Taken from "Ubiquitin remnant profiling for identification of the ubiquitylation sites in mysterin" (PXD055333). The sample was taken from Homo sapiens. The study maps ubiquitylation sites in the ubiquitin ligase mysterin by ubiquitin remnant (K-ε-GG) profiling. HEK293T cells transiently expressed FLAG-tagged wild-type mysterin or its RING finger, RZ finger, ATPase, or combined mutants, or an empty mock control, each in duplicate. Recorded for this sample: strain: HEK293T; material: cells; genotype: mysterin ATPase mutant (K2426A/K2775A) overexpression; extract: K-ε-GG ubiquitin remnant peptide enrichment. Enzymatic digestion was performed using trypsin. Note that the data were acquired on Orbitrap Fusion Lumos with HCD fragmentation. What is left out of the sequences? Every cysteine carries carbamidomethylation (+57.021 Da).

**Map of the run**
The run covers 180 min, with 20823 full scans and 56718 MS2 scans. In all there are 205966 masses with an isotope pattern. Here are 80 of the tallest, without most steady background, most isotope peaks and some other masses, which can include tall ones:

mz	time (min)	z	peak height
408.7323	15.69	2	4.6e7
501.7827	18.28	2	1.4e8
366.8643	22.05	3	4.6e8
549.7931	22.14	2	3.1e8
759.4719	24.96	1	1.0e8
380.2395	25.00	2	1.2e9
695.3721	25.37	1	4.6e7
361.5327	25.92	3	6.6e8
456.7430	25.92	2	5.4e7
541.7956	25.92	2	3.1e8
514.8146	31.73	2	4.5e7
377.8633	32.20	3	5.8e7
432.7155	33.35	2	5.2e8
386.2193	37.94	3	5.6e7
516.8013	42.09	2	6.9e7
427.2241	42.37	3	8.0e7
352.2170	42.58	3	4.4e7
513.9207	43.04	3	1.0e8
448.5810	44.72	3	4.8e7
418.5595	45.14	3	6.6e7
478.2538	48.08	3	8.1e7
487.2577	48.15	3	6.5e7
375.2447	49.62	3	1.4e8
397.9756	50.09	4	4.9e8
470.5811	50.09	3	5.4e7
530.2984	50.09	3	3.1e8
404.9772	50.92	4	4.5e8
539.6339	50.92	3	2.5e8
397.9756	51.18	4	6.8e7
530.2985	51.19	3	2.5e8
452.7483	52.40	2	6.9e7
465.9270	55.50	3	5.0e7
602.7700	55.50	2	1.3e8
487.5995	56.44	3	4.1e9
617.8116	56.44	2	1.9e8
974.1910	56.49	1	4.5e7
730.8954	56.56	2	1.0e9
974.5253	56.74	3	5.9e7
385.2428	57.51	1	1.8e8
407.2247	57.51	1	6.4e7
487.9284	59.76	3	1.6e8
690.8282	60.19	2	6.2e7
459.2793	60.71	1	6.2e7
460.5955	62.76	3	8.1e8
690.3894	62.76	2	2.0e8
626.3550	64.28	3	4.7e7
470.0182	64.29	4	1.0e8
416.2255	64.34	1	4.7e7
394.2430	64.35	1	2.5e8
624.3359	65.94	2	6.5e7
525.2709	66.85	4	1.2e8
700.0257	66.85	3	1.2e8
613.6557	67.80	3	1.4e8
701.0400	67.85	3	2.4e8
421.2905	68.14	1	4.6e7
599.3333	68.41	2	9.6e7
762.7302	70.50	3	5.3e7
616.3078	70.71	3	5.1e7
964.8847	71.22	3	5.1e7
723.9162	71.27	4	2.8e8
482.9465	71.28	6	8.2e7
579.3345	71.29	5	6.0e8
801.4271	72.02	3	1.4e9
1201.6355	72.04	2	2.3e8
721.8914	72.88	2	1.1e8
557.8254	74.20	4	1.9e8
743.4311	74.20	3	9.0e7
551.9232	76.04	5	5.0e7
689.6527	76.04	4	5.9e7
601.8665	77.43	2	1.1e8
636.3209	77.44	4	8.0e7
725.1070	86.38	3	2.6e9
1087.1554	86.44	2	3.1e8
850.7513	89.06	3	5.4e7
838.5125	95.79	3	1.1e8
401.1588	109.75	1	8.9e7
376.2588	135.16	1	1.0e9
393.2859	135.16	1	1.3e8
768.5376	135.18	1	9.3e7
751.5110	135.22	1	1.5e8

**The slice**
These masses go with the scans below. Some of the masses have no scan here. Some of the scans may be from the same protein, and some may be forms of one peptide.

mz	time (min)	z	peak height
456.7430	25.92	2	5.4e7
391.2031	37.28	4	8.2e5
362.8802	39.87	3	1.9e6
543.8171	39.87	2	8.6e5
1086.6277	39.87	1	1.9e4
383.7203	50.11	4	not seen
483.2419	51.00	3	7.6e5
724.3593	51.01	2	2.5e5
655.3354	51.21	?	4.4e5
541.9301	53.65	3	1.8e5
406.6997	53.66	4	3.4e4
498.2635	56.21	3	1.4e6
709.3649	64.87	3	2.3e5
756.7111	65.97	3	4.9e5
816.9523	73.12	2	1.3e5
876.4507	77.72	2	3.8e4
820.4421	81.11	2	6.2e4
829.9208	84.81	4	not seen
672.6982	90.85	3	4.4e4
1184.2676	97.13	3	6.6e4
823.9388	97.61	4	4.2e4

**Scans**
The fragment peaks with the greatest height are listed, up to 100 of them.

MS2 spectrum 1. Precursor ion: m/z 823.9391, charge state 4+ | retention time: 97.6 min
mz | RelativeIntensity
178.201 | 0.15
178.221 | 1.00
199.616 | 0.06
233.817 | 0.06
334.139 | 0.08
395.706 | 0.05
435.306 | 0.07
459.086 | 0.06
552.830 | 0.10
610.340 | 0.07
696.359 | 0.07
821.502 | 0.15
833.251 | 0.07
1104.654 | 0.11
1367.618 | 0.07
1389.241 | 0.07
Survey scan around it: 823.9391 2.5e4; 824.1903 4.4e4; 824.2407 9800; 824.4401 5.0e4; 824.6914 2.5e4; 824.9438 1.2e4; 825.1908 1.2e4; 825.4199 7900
Best candidate: FADALGLELAQVK(gg)VFNAGDDPSVPLHVLSR
Chance of being right: 60%
Close rivals: something else - 40%
Source protein: Protein phosphatase 1 regulatory subunit 3D (PPP1R3D, O95685), if the peptide is right
Ion assignments:
b3: 334.139
y10 2+: 552.830
y11 2+: 610.340
y13 2+: 696.359
y7: 821.502
y10: 1104.654

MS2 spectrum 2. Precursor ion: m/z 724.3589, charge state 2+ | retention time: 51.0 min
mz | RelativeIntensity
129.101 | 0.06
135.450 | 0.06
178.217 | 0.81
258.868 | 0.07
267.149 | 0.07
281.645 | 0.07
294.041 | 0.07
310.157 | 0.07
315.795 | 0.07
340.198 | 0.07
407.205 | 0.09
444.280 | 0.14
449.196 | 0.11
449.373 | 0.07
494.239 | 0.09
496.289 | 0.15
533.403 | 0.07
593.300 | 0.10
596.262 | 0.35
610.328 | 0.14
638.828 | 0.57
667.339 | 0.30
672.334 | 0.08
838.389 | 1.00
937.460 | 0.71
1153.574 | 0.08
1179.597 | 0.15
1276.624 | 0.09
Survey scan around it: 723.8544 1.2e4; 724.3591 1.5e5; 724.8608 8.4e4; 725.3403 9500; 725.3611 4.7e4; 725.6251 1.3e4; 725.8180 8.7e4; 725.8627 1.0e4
Best candidate: NGPK(gg)VLEFNCR
Chance of being right: 99%
Source protein: Trifunctional purine biosynthetic protein adenosine-3 (GART, P22102)
Ion assignments:
int PK(gg): 340.198
y3: 449.196
b4-NH3: 494.239
int GPK(gg)V: 496.289
b5-NH3: 593.300
y4: 596.262
b5: 610.328
y9 2+: 638.828
y10 2+: 667.339
y6: 838.389
y7: 937.460
y8: 1179.597

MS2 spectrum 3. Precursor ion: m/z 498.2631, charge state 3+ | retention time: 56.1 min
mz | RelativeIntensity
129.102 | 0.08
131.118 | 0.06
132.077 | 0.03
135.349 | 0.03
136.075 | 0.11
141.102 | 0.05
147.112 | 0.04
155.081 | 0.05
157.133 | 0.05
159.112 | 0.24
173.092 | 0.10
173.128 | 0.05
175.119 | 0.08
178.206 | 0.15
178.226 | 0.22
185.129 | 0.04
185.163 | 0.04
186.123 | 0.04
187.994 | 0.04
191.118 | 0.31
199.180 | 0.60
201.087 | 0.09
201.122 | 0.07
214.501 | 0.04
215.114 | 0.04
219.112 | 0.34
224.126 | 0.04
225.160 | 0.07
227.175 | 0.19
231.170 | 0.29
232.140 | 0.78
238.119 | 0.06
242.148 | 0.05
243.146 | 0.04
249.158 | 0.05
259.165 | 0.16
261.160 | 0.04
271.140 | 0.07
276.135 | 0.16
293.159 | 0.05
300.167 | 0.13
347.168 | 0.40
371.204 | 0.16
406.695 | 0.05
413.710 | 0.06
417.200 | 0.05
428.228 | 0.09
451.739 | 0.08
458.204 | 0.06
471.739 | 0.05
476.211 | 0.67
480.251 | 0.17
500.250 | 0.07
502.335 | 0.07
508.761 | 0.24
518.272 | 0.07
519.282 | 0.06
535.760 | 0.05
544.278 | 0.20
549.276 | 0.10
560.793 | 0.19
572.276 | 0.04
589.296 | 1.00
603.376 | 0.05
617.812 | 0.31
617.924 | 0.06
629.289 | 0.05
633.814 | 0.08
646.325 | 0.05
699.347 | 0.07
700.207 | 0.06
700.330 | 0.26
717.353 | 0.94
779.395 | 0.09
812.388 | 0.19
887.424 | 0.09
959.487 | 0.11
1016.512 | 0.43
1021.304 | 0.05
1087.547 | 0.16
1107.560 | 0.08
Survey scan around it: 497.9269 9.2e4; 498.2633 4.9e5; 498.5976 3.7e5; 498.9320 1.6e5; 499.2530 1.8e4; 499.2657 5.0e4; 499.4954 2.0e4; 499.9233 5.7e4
Best candidate: unknown

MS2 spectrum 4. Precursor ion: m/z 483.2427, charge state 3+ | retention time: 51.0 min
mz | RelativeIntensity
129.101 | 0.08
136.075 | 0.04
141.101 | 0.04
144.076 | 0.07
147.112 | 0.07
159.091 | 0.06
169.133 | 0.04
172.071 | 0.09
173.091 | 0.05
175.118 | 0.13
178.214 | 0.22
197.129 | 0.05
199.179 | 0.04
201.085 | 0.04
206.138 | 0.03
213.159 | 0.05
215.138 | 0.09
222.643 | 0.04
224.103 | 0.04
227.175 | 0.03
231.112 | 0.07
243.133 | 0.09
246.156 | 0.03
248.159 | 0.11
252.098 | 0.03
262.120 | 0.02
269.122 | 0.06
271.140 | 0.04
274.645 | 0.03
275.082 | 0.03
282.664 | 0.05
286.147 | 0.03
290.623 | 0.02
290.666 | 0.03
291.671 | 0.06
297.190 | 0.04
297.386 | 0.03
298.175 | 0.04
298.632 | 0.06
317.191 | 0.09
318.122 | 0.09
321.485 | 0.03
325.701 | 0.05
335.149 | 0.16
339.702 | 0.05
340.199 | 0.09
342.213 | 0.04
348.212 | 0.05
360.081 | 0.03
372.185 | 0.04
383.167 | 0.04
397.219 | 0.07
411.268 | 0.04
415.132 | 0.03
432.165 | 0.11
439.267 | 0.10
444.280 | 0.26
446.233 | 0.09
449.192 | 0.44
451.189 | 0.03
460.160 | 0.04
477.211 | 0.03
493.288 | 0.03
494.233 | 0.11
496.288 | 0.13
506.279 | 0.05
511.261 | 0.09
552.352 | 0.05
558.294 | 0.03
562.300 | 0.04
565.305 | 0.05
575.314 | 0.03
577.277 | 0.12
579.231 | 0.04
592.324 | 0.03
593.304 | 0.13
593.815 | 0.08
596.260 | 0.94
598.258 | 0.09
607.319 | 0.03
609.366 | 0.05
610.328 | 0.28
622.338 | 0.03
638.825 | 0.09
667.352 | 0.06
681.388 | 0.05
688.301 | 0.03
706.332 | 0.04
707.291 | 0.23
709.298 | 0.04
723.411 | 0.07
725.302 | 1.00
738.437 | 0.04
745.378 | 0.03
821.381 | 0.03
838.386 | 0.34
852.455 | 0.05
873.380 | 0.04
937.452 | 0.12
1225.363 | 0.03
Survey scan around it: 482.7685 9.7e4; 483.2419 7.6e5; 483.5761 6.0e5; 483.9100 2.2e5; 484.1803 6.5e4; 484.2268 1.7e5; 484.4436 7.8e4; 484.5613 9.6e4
The same neutral mass as scan 2, in a different charge state and at about the same time. The peaks in common include scan 2's b5, y3, y4, y6, y7 and y9 2+.
Best candidate: NGPK(gg)VLEFNCR
Chance of being right: 99%
Source protein: Trifunctional purine biosynthetic protein adenosine-3 (GART, P22102)
Ion assignments:
a2: 144.076
b2: 172.071
y1: 175.118
int VL: 213.159
int LE-CO: 215.138
int LE: 243.133
b3-NH3: 252.098
int FN: 262.120
b3: 269.122
int NC: 275.082
y4 2+: 298.632
y2-NH3: 318.122
y2: 335.149
int PK(gg): 340.199
int K(gg)V: 342.213
int GPK(gg): 397.219
y3-NH3: 432.165
int PK(gg)V: 439.267
y3: 449.192
b4-NH3: 494.233
int GPK(gg)V: 496.288
b4: 511.261
int PK(gg)VL: 552.352
y4-NH3: 579.231
b5-H2O: 592.324
b5-NH3: 593.304
y4: 596.260
b5: 610.328
y9 2+: 638.825
int PK(gg)VLE: 681.388
y5-H2O: 707.291
b6: 723.411
y5: 725.302
y6: 838.386
b7: 852.455
y7: 937.452

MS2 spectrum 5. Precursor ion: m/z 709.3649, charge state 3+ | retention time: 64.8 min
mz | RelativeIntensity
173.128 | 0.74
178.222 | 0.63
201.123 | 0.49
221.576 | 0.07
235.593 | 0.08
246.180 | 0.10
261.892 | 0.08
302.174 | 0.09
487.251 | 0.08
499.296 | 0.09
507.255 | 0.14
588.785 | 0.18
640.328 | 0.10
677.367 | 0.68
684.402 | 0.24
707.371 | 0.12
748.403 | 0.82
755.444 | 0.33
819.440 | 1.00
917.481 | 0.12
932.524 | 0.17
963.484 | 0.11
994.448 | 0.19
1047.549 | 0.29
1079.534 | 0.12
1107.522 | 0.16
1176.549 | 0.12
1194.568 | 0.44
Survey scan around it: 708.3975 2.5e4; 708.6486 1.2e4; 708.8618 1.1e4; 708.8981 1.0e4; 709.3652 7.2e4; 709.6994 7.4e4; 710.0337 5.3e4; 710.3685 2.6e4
Best candidate: SLTYK(gg)ESGVDIAAGNM(ox)LVK
Chance of being right: 99%
Source protein: Trifunctional purine biosynthetic protein adenosine-3 (GART, P22102)
Ion assignments:
a2: 173.128
b2: 201.123
y2: 246.180
b3: 302.174
int TYK(gg): 507.255
b10-H2O 2+: 588.785
y6: 677.367
y7-CH4SO: 684.402
b5: 707.371
y7: 748.403
y8-CH4SO: 755.444
y8: 819.440
y9: 932.524
y17 2+: 963.484
y10: 1047.549
b9: 1079.534
b10-H2O: 1176.549
b10: 1194.568

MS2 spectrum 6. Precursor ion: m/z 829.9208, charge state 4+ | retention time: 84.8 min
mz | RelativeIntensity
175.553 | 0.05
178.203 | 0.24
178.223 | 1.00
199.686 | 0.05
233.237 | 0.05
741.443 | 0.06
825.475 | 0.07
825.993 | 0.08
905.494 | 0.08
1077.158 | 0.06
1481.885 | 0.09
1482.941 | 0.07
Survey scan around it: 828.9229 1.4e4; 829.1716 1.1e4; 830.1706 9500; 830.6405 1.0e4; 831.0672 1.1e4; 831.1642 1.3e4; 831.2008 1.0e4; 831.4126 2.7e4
Best candidate: LLEGDGGPNTGGM(ox)GAYCPAPQVSNDLLLK(gg)IK with an M+1 precursor
Chance of being right: 25%
Close rivals: something else - 75%
Source protein: Trifunctional purine biosynthetic protein adenosine-3 (GART, P22102), if the peptide is right
Ion assignments:
y12 2+: 741.443
y14 2+: 825.475
y15 2+: 905.494
y12: 1481.885

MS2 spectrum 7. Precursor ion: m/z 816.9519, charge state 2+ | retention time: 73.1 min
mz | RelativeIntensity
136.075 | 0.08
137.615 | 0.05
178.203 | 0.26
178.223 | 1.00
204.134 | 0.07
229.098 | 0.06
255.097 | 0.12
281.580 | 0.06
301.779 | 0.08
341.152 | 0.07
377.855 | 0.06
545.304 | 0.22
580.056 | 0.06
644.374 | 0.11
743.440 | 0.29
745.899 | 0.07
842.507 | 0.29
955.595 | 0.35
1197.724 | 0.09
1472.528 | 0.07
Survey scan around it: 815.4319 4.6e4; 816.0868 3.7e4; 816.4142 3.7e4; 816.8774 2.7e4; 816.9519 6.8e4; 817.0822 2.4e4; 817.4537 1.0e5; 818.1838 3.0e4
Best candidate: (ac)-TEYK(gg)LVVVGAGGVGK
Chance of being right: 99%
Source protein: GTPase NRas (NRAS, P01111) (or a close relative)
Ion assignments:
imm. Y: 136.075
y2: 204.134
b2-H2O: 255.097
y7: 545.304
y8: 644.374
y9: 743.440
y10: 842.507
y11: 955.595
y12: 1197.724

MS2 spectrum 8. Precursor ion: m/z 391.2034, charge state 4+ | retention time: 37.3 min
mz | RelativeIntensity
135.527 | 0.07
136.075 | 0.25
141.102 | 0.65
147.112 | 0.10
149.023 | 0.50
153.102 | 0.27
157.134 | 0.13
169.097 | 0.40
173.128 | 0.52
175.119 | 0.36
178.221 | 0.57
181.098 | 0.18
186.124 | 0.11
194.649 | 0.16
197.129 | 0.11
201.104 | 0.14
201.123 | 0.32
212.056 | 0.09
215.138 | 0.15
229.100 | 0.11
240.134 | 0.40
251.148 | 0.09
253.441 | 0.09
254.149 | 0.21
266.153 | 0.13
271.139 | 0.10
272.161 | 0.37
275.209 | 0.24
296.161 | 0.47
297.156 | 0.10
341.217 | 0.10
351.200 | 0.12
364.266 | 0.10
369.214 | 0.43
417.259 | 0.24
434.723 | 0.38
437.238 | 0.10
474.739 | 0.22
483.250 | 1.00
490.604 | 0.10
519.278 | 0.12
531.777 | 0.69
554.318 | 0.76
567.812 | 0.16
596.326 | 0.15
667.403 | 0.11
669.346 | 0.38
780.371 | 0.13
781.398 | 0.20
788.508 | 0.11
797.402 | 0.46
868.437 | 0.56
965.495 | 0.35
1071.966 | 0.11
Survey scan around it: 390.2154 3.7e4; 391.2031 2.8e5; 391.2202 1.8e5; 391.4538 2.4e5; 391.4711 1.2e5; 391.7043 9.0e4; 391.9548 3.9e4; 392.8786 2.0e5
Best candidate: TVAPMPPAQDHK(gg)R
Chance of being right: 99%
Source protein: Trifunctional purine biosynthetic protein adenosine-3 (GART, P22102)
Ion assignments:
int AP-CO: 141.102
int AP: 169.097
a2: 173.128
y1: 175.119
int PM-CO: 201.104
b2: 201.123
int PM: 229.100
b3-H2O: 254.149
b3: 272.161
int PAQ: 297.156
a4: 341.217
b4-H2O: 351.200
b4: 369.214
y2: 417.259
y6 2+: 434.723
y7-NH3 2+: 474.739
y7 2+: 483.250
y8 2+: 531.777
y3: 554.318
y4: 669.346
y5-NH3: 780.371
parent 2+: 781.398
y5: 797.402
y6: 868.437
y7: 965.495

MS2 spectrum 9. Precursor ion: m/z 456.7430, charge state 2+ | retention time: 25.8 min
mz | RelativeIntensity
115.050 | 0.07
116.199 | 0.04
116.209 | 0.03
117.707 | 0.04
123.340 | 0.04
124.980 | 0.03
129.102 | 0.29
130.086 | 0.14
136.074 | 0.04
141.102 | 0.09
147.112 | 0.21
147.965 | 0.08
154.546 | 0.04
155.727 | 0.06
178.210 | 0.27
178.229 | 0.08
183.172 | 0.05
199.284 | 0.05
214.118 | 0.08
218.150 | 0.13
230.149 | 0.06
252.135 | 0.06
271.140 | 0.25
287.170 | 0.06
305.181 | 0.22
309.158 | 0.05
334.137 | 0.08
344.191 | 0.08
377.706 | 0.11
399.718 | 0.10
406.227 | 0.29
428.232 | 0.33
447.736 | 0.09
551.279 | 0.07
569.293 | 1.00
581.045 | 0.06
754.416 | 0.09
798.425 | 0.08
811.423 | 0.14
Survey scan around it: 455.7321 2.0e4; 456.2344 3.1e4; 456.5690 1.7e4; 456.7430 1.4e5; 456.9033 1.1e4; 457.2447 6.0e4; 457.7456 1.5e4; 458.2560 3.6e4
Best candidate: no peptide assigned

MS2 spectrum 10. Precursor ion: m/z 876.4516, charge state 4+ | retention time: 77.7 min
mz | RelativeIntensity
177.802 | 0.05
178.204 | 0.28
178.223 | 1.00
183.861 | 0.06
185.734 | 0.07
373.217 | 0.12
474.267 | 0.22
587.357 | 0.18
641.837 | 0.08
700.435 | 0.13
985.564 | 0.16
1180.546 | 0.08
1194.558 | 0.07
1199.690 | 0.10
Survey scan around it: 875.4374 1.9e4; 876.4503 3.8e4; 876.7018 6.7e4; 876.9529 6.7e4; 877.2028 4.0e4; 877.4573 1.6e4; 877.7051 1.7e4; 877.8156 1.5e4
Best candidate: KIVAK(gg)SSLQYSSPAPDGCGDQTLGDLLLTPTR
Chance of being right: 30%
Close rivals: K(gg)IVAKSSLQYSSPAPDGCGDQTLGDLLLTPTR - 30%; something else - 40%
Too few site-determining ions to place the modification firmly.
Source protein: Trifunctional purine biosynthetic protein adenosine-3 (GART, P22102), if the peptide is right
Ion assignments (best match):
y3: 373.217
y4: 474.267
y5: 587.357
y6: 700.435
y9: 985.564
b22-NH3 2+: 1194.558
y11: 1199.690

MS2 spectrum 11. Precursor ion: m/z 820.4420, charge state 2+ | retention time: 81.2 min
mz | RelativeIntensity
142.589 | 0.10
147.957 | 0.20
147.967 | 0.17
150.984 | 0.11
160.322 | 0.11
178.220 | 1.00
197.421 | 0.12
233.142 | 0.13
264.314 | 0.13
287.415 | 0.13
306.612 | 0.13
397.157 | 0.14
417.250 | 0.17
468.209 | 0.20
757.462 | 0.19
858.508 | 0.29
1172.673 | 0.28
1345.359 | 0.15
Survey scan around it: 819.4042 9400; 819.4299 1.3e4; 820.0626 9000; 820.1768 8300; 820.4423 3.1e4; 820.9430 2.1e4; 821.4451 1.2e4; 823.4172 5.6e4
Best candidate: (pyro)-QNLESNLTNLIK(gg)R
Chance of being right: 90%
Source protein: E3 ubiquitin-protein ligase Midline-1 (MID1, O15344)
Ion assignments:
y2: 417.250
b4: 468.209
y5: 757.462
y6: 858.508
y9: 1172.673

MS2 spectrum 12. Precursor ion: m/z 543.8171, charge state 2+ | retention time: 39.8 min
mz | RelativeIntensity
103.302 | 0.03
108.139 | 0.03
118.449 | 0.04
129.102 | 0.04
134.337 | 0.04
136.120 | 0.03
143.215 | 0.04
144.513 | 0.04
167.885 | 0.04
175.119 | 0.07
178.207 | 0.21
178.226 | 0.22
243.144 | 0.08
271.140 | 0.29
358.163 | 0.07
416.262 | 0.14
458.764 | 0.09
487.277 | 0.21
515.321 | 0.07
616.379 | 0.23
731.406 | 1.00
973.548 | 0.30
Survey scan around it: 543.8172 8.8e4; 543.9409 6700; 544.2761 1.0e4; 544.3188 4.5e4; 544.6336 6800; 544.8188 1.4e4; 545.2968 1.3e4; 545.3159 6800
Best candidate: IK(gg)DTVLQR
Chance of being right: 99%
Source protein: Trifunctional purine biosynthetic protein adenosine-3 (GART, P22102)
Ion assignments:
y1: 175.119
y3: 416.262
y7 2+: 487.277
y5: 616.379
y6: 731.406
y7: 973.548

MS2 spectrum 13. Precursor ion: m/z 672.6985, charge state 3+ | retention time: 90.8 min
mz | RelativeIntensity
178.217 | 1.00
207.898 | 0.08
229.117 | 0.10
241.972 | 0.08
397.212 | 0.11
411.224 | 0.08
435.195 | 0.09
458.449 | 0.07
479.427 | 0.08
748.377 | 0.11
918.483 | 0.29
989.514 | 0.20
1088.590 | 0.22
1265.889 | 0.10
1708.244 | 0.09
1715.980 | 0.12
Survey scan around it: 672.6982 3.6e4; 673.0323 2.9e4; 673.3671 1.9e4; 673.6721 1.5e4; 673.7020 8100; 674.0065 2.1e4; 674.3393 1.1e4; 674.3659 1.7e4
Best candidate: LDLSVTEAVVAGIAK(gg)ACGK
Chance of being right: 90%
Source protein: Trifunctional purine biosynthetic protein adenosine-3 (GART, P22102)
Ion assignments:
b2: 229.117
b4-H2O: 411.224
y4: 435.195
y6: 748.377
y8: 918.483
y9: 989.514
y10: 1088.590

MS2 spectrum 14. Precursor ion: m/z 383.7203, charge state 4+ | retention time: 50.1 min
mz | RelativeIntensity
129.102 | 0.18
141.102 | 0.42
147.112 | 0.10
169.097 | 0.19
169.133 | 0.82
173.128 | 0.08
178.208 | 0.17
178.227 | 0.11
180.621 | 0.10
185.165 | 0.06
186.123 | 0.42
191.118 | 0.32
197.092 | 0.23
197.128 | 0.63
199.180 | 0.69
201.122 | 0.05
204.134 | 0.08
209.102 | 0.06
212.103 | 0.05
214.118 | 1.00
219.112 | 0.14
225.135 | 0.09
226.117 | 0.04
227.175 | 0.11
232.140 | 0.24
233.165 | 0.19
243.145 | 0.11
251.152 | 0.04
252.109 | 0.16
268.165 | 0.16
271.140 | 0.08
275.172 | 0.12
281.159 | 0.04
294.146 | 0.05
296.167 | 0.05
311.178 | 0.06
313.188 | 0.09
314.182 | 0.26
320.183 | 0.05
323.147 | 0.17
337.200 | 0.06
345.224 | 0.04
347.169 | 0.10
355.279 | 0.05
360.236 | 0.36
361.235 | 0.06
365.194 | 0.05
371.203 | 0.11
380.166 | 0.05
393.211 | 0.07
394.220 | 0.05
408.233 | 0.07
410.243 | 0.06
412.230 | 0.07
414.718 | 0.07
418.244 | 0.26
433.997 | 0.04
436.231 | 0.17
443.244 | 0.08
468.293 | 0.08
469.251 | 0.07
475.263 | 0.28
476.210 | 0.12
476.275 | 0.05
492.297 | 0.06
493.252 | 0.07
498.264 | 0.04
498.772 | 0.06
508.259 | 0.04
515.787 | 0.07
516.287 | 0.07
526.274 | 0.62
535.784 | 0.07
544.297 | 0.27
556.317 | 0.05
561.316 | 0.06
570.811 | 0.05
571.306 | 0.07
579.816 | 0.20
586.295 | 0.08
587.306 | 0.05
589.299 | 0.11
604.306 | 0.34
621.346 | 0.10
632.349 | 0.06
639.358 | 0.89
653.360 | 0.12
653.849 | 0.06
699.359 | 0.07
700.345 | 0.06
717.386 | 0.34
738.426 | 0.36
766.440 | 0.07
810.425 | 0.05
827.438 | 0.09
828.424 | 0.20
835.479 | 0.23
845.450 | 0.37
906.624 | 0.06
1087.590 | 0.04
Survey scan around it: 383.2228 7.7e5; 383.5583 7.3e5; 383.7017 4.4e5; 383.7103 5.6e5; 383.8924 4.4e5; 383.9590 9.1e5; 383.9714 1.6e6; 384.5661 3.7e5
Best candidate: LIFAK(gg)IQDSLGGR
Chance of being right: 95%
Source protein: Long-chain-fatty-acid--CoA ligase 5 (ACSL5, Q9ULC5)
Ion assignments:
a2: 199.180
b2: 227.175
y2: 232.140
y6-NH3 2+: 294.146
y8-NH3 2+: 414.718
y9-NH3 2+: 535.784
y9 2+: 544.297
y10-H2O 2+: 570.811
y10-NH3 2+: 571.306
y10 2+: 579.816
y6-H2O: 586.295
y6: 604.306
y8-H2O: 827.438
y8-NH3: 828.424
y8: 845.450
y9: 1087.590
Further peaks fit a co-eluting peptide: VNVPVIGGHAGK, charge 3, m/z 383.22; its peaks: y1 147.112, y2 204.134, b2 214.118, y3 275.172, b3 313.188, b4 410.243, y4 412.230, y5 469.251, y6 526.274, y7 639.358, y8 738.426, y9 835.479

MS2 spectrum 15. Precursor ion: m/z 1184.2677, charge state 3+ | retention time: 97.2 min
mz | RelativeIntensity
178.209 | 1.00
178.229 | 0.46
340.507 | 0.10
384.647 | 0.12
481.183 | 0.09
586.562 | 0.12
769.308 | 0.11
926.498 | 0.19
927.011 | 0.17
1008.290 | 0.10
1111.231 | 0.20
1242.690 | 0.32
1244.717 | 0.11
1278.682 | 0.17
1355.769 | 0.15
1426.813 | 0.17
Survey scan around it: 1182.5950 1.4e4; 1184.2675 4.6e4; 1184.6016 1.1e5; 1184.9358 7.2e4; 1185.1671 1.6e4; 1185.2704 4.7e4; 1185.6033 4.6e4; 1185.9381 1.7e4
Best candidate: GYPGDYTK(gg)GVEITGFPEAQALGLEVFHAGTALK
Chance of being right: 60%
Close rivals: something else - 40%
Source protein: Trifunctional purine biosynthetic protein adenosine-3 (GART, P22102), if the peptide is right
Ion assignments:
y18 2+: 926.498
y12: 1242.690
y13: 1355.769
y14: 1426.813

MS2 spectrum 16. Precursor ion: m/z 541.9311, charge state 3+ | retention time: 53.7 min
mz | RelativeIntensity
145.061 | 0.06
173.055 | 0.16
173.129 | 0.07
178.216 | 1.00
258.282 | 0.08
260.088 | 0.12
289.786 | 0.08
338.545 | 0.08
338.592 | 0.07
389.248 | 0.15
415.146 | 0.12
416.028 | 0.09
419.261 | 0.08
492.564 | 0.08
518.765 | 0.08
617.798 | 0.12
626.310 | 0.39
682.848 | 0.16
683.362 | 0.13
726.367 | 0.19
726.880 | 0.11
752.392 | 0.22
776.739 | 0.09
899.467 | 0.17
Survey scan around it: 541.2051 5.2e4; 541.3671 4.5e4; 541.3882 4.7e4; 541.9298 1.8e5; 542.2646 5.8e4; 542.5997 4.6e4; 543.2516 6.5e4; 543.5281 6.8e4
Best candidate: N(deam)GSLTNHFSFEK(gg)K
Chance of being right: 90%
Source protein: Trifunctional purine biosynthetic protein adenosine-3 (GART, P22102)
Ion assignments:
a2: 145.061
b2: 173.055
b3: 260.088
y2: 389.248
y7 2+: 518.765
y9-NH3 2+: 617.798
y9 2+: 626.310
y10 2+: 682.848
y11 2+: 726.367
y5: 752.392
y6: 899.467

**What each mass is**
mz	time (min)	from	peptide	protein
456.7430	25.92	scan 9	unlabelled	-
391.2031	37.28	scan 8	TVAPMPPAQDHK(gg)R	GART
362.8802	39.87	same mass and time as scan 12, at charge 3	IK(gg)DTVLQR	GART
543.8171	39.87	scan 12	IK(gg)DTVLQR	GART
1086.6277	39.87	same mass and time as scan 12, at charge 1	IK(gg)DTVLQR	GART
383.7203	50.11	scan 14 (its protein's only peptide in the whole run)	LIFAK(gg)IQDSLGGR	ACSL5 (rests on one peptide)
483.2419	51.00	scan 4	NGPK(gg)VLEFNCR	GART
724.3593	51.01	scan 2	NGPK(gg)VLEFNCR	GART
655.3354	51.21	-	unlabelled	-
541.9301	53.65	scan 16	N(deam)GSLTNHFSFEK(gg)K	GART
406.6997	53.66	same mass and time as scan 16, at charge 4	N(deam)GSLTNHFSFEK(gg)K	GART
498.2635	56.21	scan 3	unlabelled	-
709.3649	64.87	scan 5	SLTYK(gg)ESGVDIAAGNM(ox)LVK	GART
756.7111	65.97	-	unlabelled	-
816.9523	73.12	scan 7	(ac)-TEYK(gg)LVVVGAGGVGK	NRAS (or a close relative)
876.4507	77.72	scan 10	KIVAK(gg)SSLQYSSPAPDGCGDQTLGDLLLTPTR (only a guess)	GART, if the peptide is right
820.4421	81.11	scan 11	(pyro)-QNLESNLTNLIK(gg)R	MID1
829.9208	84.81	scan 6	LLEGDGGPNTGGM(ox)GAYCPAPQVSNDLLLK(gg)IK with an M+1 precursor (only a guess)	GART, if the peptide is right
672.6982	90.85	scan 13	LDLSVTEAVVAGIAK(gg)ACGK	GART
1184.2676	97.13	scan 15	GYPGDYTK(gg)GVEITGFPEAQALGLEVFHAGTALK (uncertain)	GART, if the peptide is right
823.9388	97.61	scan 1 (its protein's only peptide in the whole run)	FADALGLELAQVK(gg)VFNAGDDPSVPLHVLSR (uncertain)	PPP1R3D, if the peptide is right (rests on one peptide)

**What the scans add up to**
- Scans 2, 4, 5, 8, 12, 13 and 16: 6 peptides of Trifunctional purine biosynthetic protein adenosine-3 (GART, P22102). These scans cover residues 208-220, 250-257, 282-292, 434-452, 543-561 and 794-806 of its 1010 residues. Scans 6, 10 and 15 may belong here too.